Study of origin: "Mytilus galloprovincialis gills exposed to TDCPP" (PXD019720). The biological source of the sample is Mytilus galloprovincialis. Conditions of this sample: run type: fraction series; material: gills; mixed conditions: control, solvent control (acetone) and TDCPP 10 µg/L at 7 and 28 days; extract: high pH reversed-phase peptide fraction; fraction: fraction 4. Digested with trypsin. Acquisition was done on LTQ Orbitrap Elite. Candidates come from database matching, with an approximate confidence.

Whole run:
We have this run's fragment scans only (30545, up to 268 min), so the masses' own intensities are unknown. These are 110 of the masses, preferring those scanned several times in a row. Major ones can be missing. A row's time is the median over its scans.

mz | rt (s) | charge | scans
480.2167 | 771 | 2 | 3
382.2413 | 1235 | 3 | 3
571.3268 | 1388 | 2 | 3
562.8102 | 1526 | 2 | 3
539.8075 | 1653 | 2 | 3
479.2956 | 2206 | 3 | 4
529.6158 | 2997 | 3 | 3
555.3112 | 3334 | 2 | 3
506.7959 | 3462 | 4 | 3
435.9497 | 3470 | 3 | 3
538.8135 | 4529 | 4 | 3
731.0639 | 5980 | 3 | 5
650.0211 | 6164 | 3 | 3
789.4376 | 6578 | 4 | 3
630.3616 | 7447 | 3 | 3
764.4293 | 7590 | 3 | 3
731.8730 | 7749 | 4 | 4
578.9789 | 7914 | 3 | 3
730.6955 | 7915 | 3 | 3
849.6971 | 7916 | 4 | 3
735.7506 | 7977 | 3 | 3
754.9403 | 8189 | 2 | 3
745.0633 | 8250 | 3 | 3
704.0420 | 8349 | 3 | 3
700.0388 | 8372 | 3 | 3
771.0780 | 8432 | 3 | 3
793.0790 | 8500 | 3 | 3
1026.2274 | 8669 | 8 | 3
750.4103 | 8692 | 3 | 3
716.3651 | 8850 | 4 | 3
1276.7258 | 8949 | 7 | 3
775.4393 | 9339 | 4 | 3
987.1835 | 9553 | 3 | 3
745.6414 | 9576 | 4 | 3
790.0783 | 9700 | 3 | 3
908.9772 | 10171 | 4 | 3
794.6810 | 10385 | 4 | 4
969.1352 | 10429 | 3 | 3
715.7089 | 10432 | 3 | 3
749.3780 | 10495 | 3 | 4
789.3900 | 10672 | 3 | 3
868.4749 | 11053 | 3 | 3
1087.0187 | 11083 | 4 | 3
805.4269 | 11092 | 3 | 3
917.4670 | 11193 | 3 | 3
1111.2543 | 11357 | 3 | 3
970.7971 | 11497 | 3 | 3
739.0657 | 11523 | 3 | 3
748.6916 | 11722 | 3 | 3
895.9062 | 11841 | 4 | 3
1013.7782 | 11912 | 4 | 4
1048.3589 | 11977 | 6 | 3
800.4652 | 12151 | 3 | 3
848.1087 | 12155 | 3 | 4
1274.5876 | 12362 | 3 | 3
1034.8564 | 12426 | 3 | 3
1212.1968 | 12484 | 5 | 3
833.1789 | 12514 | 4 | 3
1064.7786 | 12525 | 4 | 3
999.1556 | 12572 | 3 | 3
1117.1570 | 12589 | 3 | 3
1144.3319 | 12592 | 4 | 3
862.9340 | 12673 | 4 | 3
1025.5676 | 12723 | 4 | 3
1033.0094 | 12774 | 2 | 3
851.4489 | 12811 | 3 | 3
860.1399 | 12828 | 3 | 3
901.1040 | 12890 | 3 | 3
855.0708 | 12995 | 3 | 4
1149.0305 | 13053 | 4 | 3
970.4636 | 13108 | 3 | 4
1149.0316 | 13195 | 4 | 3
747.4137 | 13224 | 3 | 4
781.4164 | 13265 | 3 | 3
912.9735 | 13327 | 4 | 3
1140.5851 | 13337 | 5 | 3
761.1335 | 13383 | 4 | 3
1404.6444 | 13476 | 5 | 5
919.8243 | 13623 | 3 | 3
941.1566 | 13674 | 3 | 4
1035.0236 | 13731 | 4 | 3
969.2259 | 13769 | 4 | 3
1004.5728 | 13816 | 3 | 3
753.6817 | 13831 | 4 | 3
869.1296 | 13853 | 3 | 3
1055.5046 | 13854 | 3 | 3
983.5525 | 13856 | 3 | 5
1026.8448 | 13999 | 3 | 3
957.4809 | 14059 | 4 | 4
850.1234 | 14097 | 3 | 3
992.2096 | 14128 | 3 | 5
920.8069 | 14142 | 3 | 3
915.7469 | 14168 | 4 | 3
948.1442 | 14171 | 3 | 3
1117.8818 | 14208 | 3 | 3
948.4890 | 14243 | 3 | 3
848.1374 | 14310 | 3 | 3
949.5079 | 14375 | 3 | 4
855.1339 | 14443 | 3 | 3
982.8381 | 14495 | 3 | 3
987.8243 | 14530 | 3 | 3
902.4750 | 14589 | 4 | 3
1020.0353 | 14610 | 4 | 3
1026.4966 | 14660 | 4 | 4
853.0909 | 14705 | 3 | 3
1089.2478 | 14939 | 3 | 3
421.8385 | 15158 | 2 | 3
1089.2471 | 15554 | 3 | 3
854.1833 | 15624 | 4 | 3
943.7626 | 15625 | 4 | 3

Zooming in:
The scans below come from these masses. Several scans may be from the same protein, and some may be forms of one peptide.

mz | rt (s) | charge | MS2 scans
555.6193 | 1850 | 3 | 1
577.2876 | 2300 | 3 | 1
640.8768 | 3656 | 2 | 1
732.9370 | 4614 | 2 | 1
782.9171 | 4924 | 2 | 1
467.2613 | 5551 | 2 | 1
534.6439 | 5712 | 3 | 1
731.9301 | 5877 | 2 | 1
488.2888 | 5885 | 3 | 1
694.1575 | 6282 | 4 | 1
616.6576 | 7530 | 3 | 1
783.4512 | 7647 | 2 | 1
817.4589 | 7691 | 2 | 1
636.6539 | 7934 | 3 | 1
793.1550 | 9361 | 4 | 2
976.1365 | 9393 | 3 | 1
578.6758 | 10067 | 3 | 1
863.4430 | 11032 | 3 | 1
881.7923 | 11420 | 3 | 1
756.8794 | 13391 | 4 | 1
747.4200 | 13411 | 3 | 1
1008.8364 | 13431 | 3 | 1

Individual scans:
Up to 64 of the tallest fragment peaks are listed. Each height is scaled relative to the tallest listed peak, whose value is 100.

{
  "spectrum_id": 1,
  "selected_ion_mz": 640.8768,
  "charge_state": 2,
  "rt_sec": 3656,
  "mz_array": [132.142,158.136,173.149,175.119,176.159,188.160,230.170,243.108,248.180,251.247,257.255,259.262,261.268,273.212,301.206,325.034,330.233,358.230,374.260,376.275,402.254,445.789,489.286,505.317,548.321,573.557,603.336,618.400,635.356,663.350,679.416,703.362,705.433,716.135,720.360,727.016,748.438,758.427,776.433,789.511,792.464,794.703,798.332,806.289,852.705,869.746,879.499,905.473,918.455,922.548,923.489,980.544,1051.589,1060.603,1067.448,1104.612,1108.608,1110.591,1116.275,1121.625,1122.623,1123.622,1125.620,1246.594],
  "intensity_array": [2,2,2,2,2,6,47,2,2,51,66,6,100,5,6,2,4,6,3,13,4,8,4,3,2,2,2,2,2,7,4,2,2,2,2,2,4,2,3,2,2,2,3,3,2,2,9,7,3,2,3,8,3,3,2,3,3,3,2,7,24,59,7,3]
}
Peak assignments: 376.275 y1 +K(+229.16), 505.317 y2 +E, 618.400 y3 +L, 705.433 y4 +S, 792.464 y5 +S, 879.499 y6 +S, 980.544 y7 +T, 301.206 b1 +(+229.16)-A, 402.254 b2 +T, 489.286 b3 +S, 663.350 b5 +SS, 776.433 b6 +L, 905.473 b7 +E, 758.427 b6-18, 273.212 a1, 374.260 a2, 635.356 a5, 748.438 a6, 230.170 whole tag
Likeliest peptide: (+229.16)-ATSSSLEK(+229.16) (prob. 90%)
Protein: a variant or close relative of Actin (MGAL_10B092169A, A0A8B6GYR0)

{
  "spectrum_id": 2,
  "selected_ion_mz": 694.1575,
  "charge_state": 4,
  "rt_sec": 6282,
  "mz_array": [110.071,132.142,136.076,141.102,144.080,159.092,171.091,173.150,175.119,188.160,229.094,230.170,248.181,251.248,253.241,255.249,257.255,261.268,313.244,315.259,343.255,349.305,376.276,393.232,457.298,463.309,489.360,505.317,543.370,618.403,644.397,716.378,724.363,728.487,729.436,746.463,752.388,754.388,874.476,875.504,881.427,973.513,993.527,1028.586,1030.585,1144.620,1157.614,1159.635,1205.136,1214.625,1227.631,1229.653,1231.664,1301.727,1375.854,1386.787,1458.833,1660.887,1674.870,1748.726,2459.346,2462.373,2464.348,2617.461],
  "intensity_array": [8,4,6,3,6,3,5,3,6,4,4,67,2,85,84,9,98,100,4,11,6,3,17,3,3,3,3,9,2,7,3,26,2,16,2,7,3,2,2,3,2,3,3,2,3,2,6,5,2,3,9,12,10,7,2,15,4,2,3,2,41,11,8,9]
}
Peak assignments: 376.276 y1 +K(+229.16), 505.317 y2 +E, 618.403 y3 +L, 746.463 y4 +Q, 875.504 y5 +E, 343.255 b1 +(+229.16)-I, 457.298 b2 +N, 716.378 b5 +SGD, 729.436 y4-17, 315.259 a1, 230.170 whole tag
Likeliest peptide: (+229.16)-INSGDLK(+229.16)EPEK(+229.16)EQLEK(+229.16) (prob. 90%)
Protein: Partner of Y14 and mago (MGAL_10B008683, A0A8B6GZU1)

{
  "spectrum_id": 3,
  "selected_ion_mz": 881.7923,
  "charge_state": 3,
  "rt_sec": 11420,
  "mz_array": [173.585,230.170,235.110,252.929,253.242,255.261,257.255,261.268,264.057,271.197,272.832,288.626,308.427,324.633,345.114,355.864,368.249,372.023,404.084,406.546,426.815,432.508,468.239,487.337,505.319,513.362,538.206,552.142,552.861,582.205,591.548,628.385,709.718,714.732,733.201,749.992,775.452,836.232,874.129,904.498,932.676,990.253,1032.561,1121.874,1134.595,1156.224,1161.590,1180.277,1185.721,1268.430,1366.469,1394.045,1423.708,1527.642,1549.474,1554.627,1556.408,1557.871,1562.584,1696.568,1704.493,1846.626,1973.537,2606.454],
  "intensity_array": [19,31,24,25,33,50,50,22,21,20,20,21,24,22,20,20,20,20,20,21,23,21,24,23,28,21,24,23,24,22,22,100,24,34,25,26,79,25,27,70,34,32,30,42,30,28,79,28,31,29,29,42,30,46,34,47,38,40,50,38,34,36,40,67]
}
Peak assignments: 505.319 y2 +EK(+229.16), 513.362 b3 +(+229.16)-VAL, 628.385 b4 +D, 775.452 b5 +F, 904.498 b6 +E, 1032.561 b7 +Q, 1161.590 b8 +E, 230.170 whole tag
Likeliest peptide: (+229.16)-VALDFEQEMQTAATSSSLEK(+229.16) (prob. 85%)
Protein: a variant or close relative of Actin (MGAL_10B092169A, A0A8B6GYR0)

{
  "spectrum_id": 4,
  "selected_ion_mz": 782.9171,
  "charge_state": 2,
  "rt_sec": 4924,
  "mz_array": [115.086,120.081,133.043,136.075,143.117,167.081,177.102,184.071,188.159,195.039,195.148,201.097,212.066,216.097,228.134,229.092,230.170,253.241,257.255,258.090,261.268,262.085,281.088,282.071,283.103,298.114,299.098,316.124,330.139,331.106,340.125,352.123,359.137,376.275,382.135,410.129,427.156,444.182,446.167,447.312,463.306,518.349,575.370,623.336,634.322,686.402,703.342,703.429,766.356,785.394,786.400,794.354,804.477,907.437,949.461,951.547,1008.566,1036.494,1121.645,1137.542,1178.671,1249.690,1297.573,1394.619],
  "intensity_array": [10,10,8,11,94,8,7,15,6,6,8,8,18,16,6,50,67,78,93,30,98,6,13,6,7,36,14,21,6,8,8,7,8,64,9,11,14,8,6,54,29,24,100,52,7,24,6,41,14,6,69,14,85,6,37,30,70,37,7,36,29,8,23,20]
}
Peak assignments: 376.275 y1 +K(+229.16), 447.312 y2 +A, 518.349 y3 +A, 575.370 y4 +G, 703.429 y5 +Q, 804.477 y6 +T, 951.547 y7 +F, 1008.566 y8 +G, 1121.645 y9 +L, 1178.671 y10 +G, 229.092 b2 +NN, 316.124 b3 +S, 444.182 b5 +AG, 686.402 y5-17, 212.066 b2-17, 298.114 b3-18, 299.098 b3-17, 427.156 b5-17, 201.097 a2, 216.097 internal SAG, 228.134 internal GLG, 330.139 internal NSAG, 120.081 imm(F), 230.170 whole tag
Likeliest peptide: NNSAGLGFTQGAAK(+229.16) (prob. 99%)
Protein: Tektin (MGAL_10B025588, A0A8B6GPN2)

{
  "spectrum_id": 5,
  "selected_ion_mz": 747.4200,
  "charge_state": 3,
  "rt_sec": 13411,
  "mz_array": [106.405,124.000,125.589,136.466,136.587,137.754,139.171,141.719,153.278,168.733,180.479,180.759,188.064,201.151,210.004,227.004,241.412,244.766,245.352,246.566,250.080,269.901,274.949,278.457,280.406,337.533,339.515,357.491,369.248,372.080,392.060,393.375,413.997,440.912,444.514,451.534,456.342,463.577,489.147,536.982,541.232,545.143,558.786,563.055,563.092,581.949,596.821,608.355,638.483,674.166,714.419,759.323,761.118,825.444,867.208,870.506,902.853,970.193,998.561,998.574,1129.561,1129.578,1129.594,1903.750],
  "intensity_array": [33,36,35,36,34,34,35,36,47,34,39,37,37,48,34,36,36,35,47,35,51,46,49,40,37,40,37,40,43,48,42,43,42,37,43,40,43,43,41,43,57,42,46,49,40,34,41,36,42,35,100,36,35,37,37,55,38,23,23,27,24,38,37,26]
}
Peak assignments: 1129.594 y10, 456.342 b2 +(+229.16)-LI, 714.419 b4 +EE, 870.506 b6 +VG, 998.574 b7 +Q
Likeliest peptide: (+229.16)-LIEEVGQIENSVLNLQGR (prob. 90%)
Protein: Tektin (MGAL_10B025588, A0A8B6GPN2)

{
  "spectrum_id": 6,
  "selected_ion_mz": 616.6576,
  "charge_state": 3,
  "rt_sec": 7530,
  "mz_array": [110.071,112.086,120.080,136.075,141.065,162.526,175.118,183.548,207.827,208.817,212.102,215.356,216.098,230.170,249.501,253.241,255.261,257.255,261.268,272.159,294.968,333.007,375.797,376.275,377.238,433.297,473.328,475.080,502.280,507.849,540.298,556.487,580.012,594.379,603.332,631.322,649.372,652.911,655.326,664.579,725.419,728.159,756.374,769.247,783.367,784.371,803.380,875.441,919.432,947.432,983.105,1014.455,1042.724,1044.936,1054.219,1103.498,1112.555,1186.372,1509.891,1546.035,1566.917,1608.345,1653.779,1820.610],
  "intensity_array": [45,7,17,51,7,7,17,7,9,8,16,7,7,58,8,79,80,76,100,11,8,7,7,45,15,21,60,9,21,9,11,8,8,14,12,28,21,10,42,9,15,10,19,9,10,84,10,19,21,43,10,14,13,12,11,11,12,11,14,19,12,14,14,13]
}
Peak assignments: 376.275 y1 +K(+229.16), 473.328 y2 +P, 377.238 b1 +(+229.16)-F, 540.298 b2 +Y, 655.326 b3 +D, 784.371 b4 +E, 947.432 b5 +Y, 756.374 a4, 120.080 imm(F), 136.075 imm(Y), 230.170 whole tag
Likeliest peptide: (+229.16)-FYDEYVNNTPK(+229.16) (prob. 99%)
Protein: Dolichyl-diphosphooligosaccharide--protein glycosyltransferase subunit DAD1 (MGAL_10B033149, A0A8B6BL12)

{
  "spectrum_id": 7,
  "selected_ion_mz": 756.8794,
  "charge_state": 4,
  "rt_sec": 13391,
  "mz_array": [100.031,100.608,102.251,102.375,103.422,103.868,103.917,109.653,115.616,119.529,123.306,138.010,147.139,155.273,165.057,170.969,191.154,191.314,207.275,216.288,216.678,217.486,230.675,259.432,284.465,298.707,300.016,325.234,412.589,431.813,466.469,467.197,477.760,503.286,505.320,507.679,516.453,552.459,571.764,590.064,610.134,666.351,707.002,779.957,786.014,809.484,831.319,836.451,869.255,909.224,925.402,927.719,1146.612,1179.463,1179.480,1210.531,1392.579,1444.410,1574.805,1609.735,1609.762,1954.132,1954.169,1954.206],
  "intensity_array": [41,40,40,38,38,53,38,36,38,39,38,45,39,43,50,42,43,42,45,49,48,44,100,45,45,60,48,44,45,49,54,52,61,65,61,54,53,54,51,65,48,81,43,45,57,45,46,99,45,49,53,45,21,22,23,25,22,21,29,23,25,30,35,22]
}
Peak assignments: 505.320 y2 +EK(+229.16), 503.286 b2 +(+229.16)-LC(+57.02), 666.351 b3 +Y, 836.451 b5 +VA
Likeliest peptide: (+229.16)-LC(+57.02)YVALDFEQEMSTAASSSSLEK(+229.16) (prob. 60%)
Protein: Actin (MGAL_10B092169A, A0A8B6GYR0), if the peptide is right

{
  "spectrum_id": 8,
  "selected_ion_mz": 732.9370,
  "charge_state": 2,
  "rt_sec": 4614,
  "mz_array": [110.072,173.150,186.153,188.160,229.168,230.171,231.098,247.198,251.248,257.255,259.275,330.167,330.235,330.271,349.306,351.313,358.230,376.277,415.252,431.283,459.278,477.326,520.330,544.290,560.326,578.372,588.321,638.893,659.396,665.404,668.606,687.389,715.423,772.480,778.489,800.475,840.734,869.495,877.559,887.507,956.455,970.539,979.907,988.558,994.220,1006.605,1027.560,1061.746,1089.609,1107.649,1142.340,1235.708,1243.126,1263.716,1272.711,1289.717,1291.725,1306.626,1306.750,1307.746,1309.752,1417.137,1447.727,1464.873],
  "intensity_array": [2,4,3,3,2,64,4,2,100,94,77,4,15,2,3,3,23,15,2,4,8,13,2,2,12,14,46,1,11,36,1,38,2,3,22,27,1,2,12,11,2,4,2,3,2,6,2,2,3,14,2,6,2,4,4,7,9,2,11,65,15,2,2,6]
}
Peak assignments: 376.277 y1 +K(+229.16), 477.326 y2 +T, 778.489 y5 +STI, 877.559 y6 +V, 1006.605 y7 +E, 1107.649 y8 +T, 358.230 b1 +(+229.16)-Q, 459.278 b2 +T, 588.321 b3 +E, 687.389 b4 +V, 988.558 b7 +STI, 1089.609 b8 +T, 970.539 b7-18, 330.235 a1, 431.283 a2, 560.326 a3, 659.396 a4, 1464.873 parent, 330.167 internal TEV, 230.171 whole tag
Likeliest peptide: (+229.16)-QTEVSTITK(+229.16) (prob. 45%) / (+229.16)-QTEVSTTIK(+229.16) (prob. 15%)
These differ by one swap of neighbours.

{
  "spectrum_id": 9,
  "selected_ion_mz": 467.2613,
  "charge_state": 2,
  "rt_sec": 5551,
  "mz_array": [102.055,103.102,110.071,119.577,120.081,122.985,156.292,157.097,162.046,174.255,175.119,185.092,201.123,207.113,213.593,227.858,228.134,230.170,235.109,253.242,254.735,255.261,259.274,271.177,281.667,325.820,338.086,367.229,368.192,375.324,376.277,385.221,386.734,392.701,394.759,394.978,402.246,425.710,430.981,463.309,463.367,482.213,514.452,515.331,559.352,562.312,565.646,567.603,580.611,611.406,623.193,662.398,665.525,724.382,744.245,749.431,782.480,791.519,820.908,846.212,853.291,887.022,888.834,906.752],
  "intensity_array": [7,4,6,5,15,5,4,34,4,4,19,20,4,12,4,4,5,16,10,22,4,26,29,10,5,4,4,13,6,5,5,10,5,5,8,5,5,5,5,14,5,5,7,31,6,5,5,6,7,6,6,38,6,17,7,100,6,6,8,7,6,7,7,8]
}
Peak assignments: nothing assigned
Likeliest peptide: unidentified

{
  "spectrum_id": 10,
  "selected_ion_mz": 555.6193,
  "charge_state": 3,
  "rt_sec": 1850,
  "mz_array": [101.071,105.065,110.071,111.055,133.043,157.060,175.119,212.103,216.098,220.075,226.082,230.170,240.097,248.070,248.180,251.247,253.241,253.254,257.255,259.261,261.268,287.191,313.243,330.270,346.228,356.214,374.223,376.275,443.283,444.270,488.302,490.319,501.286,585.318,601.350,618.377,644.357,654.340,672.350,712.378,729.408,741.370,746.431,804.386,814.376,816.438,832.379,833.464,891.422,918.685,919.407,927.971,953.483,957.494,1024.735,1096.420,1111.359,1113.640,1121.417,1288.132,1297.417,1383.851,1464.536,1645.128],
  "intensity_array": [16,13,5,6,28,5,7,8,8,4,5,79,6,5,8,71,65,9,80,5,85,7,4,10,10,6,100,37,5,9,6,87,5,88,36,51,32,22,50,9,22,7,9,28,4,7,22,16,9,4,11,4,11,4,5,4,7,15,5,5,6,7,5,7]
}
Peak assignments: 376.275 y1 +K(+229.16), 490.319 y2 +N, 618.377 y3 +Q, 746.431 y4 +Q, 833.464 y5 +S, 287.191 b1 +(+229.16)-G, 374.223 b2 +S, 585.318 b4 +PN, 672.350 b5 +S, 832.379 b6 +C(+57.02), 919.407 b7 +S, 601.350 y3-17, 729.408 y4-17, 816.438 y5-17, 356.214 b2-18, 654.340 b5-18, 814.376 b6-18, 346.228 a2, 443.283 a3, 644.357 a5, 804.386 a6, 891.422 a7, 212.103 internal PN, 216.098 internal SQ, 220.075 internal SC(+57.02)-28, 248.070 internal SC(+57.02), 101.071 imm(Q), 133.043 imm(C(cam)), 230.170 whole tag
Likeliest peptide: (+229.16)-GSPNSC(+57.02)SQQNK(+229.16) (prob. 99%)
Protein: Uncharacterized protein (MGAL_10B089317, A0A8B6GUJ5)

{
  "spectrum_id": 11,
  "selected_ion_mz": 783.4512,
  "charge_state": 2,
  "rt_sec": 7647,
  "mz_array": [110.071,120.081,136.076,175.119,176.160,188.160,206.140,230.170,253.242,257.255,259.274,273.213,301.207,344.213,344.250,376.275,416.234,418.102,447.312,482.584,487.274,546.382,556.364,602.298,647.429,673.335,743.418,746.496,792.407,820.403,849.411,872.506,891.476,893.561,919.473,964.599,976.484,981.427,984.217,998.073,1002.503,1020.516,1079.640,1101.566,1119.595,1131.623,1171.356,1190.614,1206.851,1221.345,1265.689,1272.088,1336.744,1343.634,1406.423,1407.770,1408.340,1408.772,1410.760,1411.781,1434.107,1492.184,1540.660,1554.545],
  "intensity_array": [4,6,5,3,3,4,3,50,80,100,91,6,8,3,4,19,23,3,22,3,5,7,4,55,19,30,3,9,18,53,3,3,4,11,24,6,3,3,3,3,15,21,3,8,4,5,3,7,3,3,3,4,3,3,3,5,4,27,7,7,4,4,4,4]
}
Peak assignments: 376.275 y1 +K(+229.16), 447.312 y2 +A, 546.382 y3 +V, 647.429 y4 +T, 746.496 y5 +V, 893.561 y6 +F, 964.599 y7 +A, 1079.640 y8 +D, 1265.689 y10 +DA, 301.207 b1 +(+229.16)-A, 416.234 b2 +D, 487.274 b3 +A, 602.298 b4 +D, 673.335 b5 +A, 820.403 b6 +F, 919.473 b7 +V, 1020.516 b8 +T, 1119.595 b9 +V, 1190.614 b10 +A, 1002.503 b8-18, 1101.566 b9-18, 273.213 a1, 792.407 a6, 891.476 a7, 120.081 imm(F), 230.170 whole tag
Likeliest peptide: (+229.16)-ADADAFVTVAK(+229.16) (prob. 99%)
Protein: E1 ubiquitin-activating enzyme (MGAL_10B049942, A0A8B6GA99)

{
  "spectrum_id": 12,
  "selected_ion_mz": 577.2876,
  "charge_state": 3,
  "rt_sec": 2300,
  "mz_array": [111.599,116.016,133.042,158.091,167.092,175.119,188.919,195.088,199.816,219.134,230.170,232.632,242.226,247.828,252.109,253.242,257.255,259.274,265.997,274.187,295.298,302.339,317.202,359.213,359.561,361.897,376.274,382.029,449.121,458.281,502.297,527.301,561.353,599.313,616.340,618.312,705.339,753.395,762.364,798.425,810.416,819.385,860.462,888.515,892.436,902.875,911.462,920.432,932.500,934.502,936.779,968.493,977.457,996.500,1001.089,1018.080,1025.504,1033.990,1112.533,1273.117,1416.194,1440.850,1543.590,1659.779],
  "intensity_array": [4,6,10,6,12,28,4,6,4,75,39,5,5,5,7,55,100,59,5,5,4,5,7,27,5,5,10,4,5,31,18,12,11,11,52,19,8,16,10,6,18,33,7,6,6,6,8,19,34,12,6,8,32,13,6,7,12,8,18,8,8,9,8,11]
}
Peak assignments: 175.119 y1 +R, 274.187 y2 +V, 502.297 y4 +EV, 616.340 y5 +N, 753.395 y6 +H, 810.416 y7 +G, 911.462 y8 +T, 968.493 y9 +G, 1025.504 y10 +G, 1112.533 y11 +S, 359.213 b1 +(+229.16)-E, 458.281 b2 +V, 618.312 b3 +C(+57.02), 705.339 b4 +S, 762.364 b5 +G, 819.385 b6 +G, 920.432 b7 +T, 977.457 b8 +G, 158.091 y1-17, 599.313 y5-17, 892.436 a7, 133.042 imm(C(cam)), 230.170 whole tag
Likeliest peptide: (+229.16)-EVC(+57.02)SGGTGHNEVVR (prob. 99%)
Protein: peptide-methionine (S)-S-oxide reductase (AM593_08106, A0A409V7B3)

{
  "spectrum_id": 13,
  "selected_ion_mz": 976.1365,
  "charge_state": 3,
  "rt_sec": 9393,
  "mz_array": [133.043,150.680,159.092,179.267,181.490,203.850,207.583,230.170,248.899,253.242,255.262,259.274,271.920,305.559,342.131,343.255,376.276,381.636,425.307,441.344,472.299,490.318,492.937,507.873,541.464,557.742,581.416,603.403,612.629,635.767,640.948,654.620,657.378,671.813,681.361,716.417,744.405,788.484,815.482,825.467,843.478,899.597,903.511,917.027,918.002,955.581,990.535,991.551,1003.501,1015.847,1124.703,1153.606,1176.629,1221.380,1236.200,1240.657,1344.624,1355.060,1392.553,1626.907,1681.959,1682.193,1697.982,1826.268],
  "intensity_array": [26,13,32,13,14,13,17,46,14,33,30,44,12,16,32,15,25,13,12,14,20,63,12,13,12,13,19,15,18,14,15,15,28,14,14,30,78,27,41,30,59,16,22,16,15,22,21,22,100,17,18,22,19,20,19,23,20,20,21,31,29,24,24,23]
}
Peak assignments: 376.276 y1 +K(+229.16), 490.318 y2 +N, 603.403 y3 +I, 788.484 y5 +AN, 903.511 y6 +D, 990.535 y7 +S, 1153.606 y8 +Y, 343.255 b1 +(+229.16)-I, 472.299 b2 +E, 657.378 b4 +AN, 744.405 b5 +S, 843.478 b6 +V, 1003.501 b7 +C(+57.02), 1344.624 b10 +PED, 825.467 b6-18, 716.417 a5, 815.482 a6, 342.131 internal PED, 133.043 imm(C(cam)), 159.092 imm(W), 230.170 whole tag
Likeliest peptide: (+229.16)-IEANSVC(+57.02)PEDWQDYSDANINK(+229.16) (prob. 99%)
Protein: Tektin (MGAL_10B025588, A0A8B6GPN2)

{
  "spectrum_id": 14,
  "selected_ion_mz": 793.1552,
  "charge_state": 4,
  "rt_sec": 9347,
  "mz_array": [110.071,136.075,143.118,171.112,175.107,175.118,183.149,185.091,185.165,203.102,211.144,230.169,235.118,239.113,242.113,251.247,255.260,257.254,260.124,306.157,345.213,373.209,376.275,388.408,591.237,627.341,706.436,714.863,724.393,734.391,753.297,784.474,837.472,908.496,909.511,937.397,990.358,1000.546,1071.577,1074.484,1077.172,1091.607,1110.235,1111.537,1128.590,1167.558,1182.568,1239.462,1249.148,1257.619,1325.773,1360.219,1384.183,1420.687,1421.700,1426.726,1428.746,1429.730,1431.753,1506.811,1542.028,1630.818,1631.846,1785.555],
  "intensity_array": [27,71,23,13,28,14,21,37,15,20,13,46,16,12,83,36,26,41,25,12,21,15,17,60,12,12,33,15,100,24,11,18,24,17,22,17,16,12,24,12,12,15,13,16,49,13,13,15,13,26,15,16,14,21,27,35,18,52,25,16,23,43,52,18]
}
Peak assignments: 175.118 y1 +R, 306.157 y2 +M, 627.341 y5 +HAI, 724.393 y6 +P, 837.472 y7 +L, 908.496 y8 +A, 1071.577 y9 +Y, 1128.590 y10 +G, 1257.619 y11 +E, 1420.687 y12 +Y, 1630.818 y14 +PI, 203.102 b2 +TT, 260.124 b3 +G, 373.209 b4 +I, 185.091 b2-18, 242.113 b3-18, 175.107 a2, 345.213 a4, 110.071 imm(H), 136.075 imm(Y), 1421.700 y12 M+1
Likeliest peptide: TTGIVLDSGDGVSHTVPIYEGYALPHAIMR (prob. 90%)
Protein: Actin (MGAL_10B092169A, A0A8B6GYR0)

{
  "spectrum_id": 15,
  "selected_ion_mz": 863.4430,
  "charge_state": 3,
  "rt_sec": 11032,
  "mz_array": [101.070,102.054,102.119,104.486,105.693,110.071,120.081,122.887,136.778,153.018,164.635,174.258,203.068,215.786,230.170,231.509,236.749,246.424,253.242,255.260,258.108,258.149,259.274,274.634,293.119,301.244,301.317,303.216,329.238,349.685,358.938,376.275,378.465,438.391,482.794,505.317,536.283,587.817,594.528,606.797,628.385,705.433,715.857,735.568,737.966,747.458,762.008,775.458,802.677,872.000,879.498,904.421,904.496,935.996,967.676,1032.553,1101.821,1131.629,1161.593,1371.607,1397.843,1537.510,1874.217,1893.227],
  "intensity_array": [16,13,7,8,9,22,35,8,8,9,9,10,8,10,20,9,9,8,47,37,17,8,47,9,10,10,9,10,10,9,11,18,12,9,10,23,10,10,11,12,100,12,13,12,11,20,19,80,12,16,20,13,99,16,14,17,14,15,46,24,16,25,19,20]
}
Peak assignments: 376.275 y1 +K(+229.16), 505.317 y2 +E, 705.433 y4 +SL, 879.498 y6 +SS, 329.238 b1 +(+229.16)-V, 628.385 b4 +ALD, 775.458 b5 +F, 904.496 b6 +E, 1032.553 b7 +Q, 1161.593 b8 +E, 301.244 a1, 747.458 a5, 101.070 imm(Q), 102.054 imm(E), 120.081 imm(F), 230.170 whole tag
Likeliest peptide: (+229.16)-VALDFEQEMSTAASSSSLEK(+229.16) (prob. 99%)
Protein: Actin (MGAL_10B092169A, A0A8B6GYR0)

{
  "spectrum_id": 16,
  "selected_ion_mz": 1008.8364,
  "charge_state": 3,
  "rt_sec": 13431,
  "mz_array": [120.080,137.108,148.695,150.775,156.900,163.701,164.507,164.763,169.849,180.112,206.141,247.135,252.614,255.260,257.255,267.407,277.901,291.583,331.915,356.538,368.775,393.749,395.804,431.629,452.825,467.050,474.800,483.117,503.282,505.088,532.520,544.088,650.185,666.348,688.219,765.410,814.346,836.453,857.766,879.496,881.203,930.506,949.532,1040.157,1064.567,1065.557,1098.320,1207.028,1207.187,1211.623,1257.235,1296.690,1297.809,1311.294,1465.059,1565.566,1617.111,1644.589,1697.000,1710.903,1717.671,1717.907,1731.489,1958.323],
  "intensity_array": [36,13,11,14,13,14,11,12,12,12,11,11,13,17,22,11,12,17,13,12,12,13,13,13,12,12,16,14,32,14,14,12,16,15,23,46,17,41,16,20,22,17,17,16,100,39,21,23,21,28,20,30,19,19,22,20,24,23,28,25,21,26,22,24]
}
Relative to scan 15, this peptide measures about 436.18 Da heavier. Shared peaks include scan 15's y6. Shifted by that mass: that scan's b1 to 765.410 (b4 here), b4 to 1064.567 (b7 here), b5 to 1211.623 (b8 here).
Peak assignments: 879.496 y6, 1296.690 y11, 503.282 b2 +(+229.16)-LC(+57.02), 666.348 b3 +Y, 765.410 b4 +V, 836.453 b5 +A, 949.532 b6 +L, 1064.567 b7 +D, 1211.623 b8 +F, 120.080 imm(F)
Likeliest peptide: (+229.16)-LC(+57.02)YVALDFEQEMSTAASSSSLEK(+229.16) (prob. 90%)
Protein: Actin (MGAL_10B092169A, A0A8B6GYR0)

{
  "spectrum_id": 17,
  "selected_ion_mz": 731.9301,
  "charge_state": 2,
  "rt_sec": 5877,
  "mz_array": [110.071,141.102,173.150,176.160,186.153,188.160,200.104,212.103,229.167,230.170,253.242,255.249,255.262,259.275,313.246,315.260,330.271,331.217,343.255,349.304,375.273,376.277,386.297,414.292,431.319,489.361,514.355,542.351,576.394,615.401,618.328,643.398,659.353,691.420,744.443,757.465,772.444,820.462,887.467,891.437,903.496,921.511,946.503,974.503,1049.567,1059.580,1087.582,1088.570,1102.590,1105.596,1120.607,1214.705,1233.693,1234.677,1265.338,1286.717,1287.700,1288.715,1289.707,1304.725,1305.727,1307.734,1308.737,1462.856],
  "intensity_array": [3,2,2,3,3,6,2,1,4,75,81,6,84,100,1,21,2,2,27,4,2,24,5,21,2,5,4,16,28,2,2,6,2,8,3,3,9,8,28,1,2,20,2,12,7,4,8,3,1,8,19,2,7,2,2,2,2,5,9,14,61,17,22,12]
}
Peak assignments: 376.277 y1 +K(+229.16), 489.361 y2 +L, 576.394 y3 +S, 691.420 y4 +D, 820.462 y5 +E, 921.511 y6 +T, 1049.567 y7 +Q, 1120.607 y8 +A, 343.255 b1 +(+229.16)-L, 414.292 b2 +A, 542.351 b3 +Q, 643.398 b4 +T, 772.444 b5 +E, 887.467 b6 +D, 974.503 b7 +S, 1087.582 b8 +L, 903.496 y6-18, 1102.590 y8-18, 315.260 a1, 386.297 a2, 514.355 a3, 615.401 a4, 744.443 a5, 946.503 a7, 1462.856 parent, 230.170 whole tag
Likeliest peptide: (+229.16)-LAQTEDSLK(+229.16) (prob. 99%)
Protein: Tektin (MGAL_10B025588, A0A8B6GPN2)

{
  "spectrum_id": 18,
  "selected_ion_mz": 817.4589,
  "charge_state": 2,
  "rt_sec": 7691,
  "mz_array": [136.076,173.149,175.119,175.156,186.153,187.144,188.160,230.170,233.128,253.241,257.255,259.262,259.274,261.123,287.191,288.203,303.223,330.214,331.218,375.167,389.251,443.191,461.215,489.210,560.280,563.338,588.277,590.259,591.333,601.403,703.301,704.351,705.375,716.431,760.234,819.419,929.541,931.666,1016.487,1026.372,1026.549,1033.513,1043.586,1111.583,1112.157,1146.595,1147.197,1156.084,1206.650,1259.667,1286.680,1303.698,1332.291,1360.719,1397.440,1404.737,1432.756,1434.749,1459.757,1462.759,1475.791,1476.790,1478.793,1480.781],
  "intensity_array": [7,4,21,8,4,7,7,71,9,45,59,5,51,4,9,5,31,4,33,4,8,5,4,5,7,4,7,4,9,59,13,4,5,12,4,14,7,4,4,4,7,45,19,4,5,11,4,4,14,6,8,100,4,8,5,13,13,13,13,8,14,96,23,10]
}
Peak assignments: 175.119 y1 +R, 288.203 y2 +I, 389.251 y3 +T, 601.403 y5 +LV, 716.431 y6 +D, 929.541 y8 +NV, 1043.586 y9 +N, 1206.650 y10 +Y, 1303.698 y11 +P, 331.218 b1 +(+229.16)-T, 591.333 b3 +PY, 705.375 b4 +N, 819.419 b5 +N, 1033.513 b7 +VD, 1146.595 b8 +L, 1026.549 y9-17, 1286.680 y11-17, 1016.487 b7-17, 303.223 a1, 563.338 a3, 233.128 internal PY-28, 261.123 internal PY, 375.167 internal PYN, 443.191 internal NNVD, 489.210 internal PYNN, 588.277 internal PYNNV, 703.301 internal PYNNVD, 136.076 imm(Y), 230.170 whole tag
Likeliest peptide: (+229.16)-TPYNNVDLVTIR (prob. 99%)
Protein: Isocitrate dehydrogenase [NAD] subunit, mitochondrial (MGAL_10B075138, A0A8B6CIE6)

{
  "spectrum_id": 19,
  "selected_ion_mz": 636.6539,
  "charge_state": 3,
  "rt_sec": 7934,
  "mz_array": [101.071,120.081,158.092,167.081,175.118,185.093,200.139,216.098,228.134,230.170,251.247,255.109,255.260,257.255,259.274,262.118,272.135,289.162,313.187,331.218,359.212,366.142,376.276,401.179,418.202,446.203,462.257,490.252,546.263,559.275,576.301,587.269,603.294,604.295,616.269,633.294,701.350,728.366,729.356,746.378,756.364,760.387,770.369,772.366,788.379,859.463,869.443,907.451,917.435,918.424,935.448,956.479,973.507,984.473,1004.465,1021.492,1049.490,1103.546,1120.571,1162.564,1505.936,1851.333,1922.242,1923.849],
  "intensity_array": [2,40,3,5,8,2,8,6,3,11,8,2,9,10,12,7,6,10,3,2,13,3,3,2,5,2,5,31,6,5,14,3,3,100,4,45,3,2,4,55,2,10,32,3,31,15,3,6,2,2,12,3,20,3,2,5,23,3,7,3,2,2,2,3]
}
Peak assignments: 175.118 y1 +R, 289.162 y2 +N, 418.202 y3 +E, 546.263 y4 +Q, 633.294 y5 +S, 746.378 y6 +I, 859.463 y7 +I, 973.507 y8 +N, 1120.571 y9 +F, 359.212 b1 +(+229.16)-E, 490.252 b2 +M, 604.295 b3 +N, 701.350 b4 +P, 788.379 b5 +S, 935.448 b6 +F, 1049.490 b7 +N, 1162.564 b8 +I, 158.092 y1-17, 272.135 y2-17, 401.179 y3-17, 616.269 y5-17, 728.366 y6-18, 729.356 y6-17, 956.479 y8-17, 1103.546 y9-17, 587.269 b3-17, 770.369 b5-18, 917.435 b6-18, 918.424 b6-17, 331.218 a1, 462.257 a2, 576.301 a3, 760.387 a5, 907.451 a6, 1021.492 a7, 167.081 internal PS-18, 185.093 internal PS, 200.139 internal NI-28, 216.098 internal SQ, 228.134 internal NI, 262.118 internal FN, 446.203 internal NPSF, 101.071 imm(Q), 120.081 imm(F), 230.170 whole tag
Likeliest peptide: (+229.16)-EMNPSFNIISQENR (prob. 99%)
Protein: E1 ubiquitin-activating enzyme (MGAL_10B049942, A0A8B6GA99)

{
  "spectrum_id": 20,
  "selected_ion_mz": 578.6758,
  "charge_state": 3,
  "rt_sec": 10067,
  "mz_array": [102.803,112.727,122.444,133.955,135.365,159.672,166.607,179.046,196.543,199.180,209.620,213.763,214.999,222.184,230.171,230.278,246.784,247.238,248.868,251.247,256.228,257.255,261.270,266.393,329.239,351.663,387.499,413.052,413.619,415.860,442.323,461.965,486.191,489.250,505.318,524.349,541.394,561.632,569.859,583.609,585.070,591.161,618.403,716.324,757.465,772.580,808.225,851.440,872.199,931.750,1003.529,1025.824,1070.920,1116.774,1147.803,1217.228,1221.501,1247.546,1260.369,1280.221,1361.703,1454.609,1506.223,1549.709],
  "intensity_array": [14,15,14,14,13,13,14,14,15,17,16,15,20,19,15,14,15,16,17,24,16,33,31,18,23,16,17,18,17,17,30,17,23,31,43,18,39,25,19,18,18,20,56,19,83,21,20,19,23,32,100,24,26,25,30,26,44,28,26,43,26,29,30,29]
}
Peak assignments: 505.318 y2 +EK(+229.16), 618.403 y3 +I, 329.239 b1 +(+229.16)-V, 442.323 b2 +I, 541.394 b3 +V, 757.465 b5 +TD, 1003.529 b7 +MD, 230.171 whole tag
Likeliest peptide: (+229.16)-VIVTDMDIIEK(+229.16) (prob. 99%)
Protein: E1 ubiquitin-activating enzyme (MGAL_10B049942, A0A8B6GA99)

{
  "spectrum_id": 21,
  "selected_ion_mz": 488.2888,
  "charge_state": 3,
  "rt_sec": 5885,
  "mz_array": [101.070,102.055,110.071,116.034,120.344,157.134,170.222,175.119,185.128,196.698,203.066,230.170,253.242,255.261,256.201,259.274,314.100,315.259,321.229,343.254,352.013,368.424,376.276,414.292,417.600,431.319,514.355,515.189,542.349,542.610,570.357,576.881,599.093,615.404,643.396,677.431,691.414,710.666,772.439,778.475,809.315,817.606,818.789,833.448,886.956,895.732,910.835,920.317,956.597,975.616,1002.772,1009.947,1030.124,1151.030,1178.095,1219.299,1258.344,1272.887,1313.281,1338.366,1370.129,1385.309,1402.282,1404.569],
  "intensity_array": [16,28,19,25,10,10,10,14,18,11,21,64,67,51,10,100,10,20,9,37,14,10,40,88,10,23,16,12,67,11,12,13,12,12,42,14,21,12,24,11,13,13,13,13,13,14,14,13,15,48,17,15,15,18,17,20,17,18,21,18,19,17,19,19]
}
The same neutral mass as scan 17, in a different charge state and at about the same time. Shared peaks include scan 17's b1, b2, b3, b4, b5, y1 and y4.
Peak assignments: 376.276 y1 +K(+229.16), 691.414 y4 +DSL, 343.254 b1 +(+229.16)-L, 414.292 b2 +A, 542.349 b3 +Q, 643.396 b4 +T, 772.439 b5 +E, 315.259 a1, 514.355 a3, 615.404 a4, 101.070 imm(Q), 102.055 imm(E), 230.170 whole tag
Likeliest peptide: (+229.16)-LAQTEDSLK(+229.16) (prob. 99%)
Protein: Tektin (MGAL_10B025588, A0A8B6GPN2)

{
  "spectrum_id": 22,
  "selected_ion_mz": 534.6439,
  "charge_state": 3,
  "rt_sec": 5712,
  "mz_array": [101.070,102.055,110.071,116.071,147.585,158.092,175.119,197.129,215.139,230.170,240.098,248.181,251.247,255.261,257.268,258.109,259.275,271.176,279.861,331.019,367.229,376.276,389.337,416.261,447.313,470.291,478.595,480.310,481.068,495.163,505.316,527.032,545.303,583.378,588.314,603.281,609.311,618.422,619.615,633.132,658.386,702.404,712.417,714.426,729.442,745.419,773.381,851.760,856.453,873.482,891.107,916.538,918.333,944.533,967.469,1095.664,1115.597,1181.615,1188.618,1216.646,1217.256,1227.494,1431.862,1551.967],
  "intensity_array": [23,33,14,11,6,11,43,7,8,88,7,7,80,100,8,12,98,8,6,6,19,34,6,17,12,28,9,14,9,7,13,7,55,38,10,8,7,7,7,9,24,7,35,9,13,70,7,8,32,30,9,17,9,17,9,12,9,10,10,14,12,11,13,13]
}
Peak assignments: 175.119 y1 +R, 416.261 y3 +QI, 545.303 y4 +E, 658.386 y5 +I, 745.419 y6 +S, 873.482 y7 +Q, 1115.597 y9 +LE, 1216.646 y10 +T, 729.442 b4, 944.533 b6 +QS, 158.092 y1-17, 271.176 y2-17, 856.453 y7-17, 470.291 b2-17, 583.378 b3-17, 712.417 b4-17, 916.538 a6, 101.070 imm(Q), 102.055 imm(E), 230.170 whole tag
Likeliest peptide: (+229.16)-RTLEQSIEQIR (prob. 99%)
Protein: Tektin (MGAL_10B025588, A0A8B6GPN2)

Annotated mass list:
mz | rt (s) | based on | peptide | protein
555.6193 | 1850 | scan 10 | (+229.16)-GSPNSC(+57.02)SQQNK(+229.16) | Uncharacterized protein (A0A8B6GUJ5)
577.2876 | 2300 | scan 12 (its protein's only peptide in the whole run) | (+229.16)-EVC(+57.02)SGGTGHNEVVR | peptide-methionine (S)-S-oxide reductase (A0A409V7B3) (rests on one peptide)
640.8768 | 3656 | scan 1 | (+229.16)-ATSSSLEK(+229.16) | a variant or close relative of Actin (A0A8B6GYR0)
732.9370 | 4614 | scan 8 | (+229.16)-QTEVSTITK(+229.16) (only a guess) | -
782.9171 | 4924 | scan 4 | NNSAGLGFTQGAAK(+229.16) | Tektin (A0A8B6GPN2)
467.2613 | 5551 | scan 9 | unknown | -
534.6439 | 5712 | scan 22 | (+229.16)-RTLEQSIEQIR | Tektin (A0A8B6GPN2)
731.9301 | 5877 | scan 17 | (+229.16)-LAQTEDSLK(+229.16) | Tektin (A0A8B6GPN2)
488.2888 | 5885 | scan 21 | (+229.16)-LAQTEDSLK(+229.16) | Tektin (A0A8B6GPN2)
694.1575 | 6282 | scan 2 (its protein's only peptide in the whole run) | (+229.16)-INSGDLK(+229.16)EPEK(+229.16)EQLEK(+229.16) | Partner of Y14 and mago (A0A8B6GZU1) (rests on one peptide)
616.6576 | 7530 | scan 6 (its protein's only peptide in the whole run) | (+229.16)-FYDEYVNNTPK(+229.16) | Dolichyl-diphosphooligosaccharide--protein glycosyltransferase subunit DAD1 (A0A8B6BL12) (rests on one peptide)
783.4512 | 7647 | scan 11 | (+229.16)-ADADAFVTVAK(+229.16) | E1 ubiquitin-activating enzyme (A0A8B6GA99)
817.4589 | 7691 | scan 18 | (+229.16)-TPYNNVDLVTIR | Isocitrate dehydrogenase [NAD] subunit, mitochondrial (A0A8B6CIE6)
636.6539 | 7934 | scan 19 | (+229.16)-EMNPSFNIISQENR | E1 ubiquitin-activating enzyme (A0A8B6GA99)
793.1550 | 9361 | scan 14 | TTGIVLDSGDGVSHTVPIYEGYALPHAIMR | Actin (A0A8B6GYR0)
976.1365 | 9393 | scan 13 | (+229.16)-IEANSVC(+57.02)PEDWQDYSDANINK(+229.16) | Tektin (A0A8B6GPN2)
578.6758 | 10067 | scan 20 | (+229.16)-VIVTDMDIIEK(+229.16) | E1 ubiquitin-activating enzyme (A0A8B6GA99)
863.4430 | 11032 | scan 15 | (+229.16)-VALDFEQEMSTAASSSSLEK(+229.16) | Actin (A0A8B6GYR0)
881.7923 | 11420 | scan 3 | (+229.16)-VALDFEQEMQTAATSSSLEK(+229.16) | a variant or close relative of Actin (A0A8B6GYR0)
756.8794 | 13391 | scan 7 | (+229.16)-LC(+57.02)YVALDFEQEMSTAASSSSLEK(+229.16) (uncertain) | Actin (A0A8B6GYR0), if the peptide is right
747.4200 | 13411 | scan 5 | (+229.16)-LIEEVGQIENSVLNLQGR | Tektin (A0A8B6GPN2)
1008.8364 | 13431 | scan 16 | (+229.16)-LC(+57.02)YVALDFEQEMSTAASSSSLEK(+229.16) | Actin (A0A8B6GYR0)

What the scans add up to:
- Scans 1, 3, 14, 15 and 16: 5 peptides of Actin (MGAL_10B092169A, A0A8B6GYR0) or of its close relatives. Scan 7 may belong here too.
- Scans 4, 5, 13, 17, 21 and 22: 5 peptides of Tektin (MGAL_10B025588, A0A8B6GPN2). These scans cover residues 152-162, 193-227 and 337-363 of its 402 residues.
- Scans 11, 19 and 20: 3 peptides of E1 ubiquitin-activating enzyme (MGAL_10B049942, A0A8B6GA99). These scans cover residues 333-343, 479-489 and 517-530 of its 1039 residues.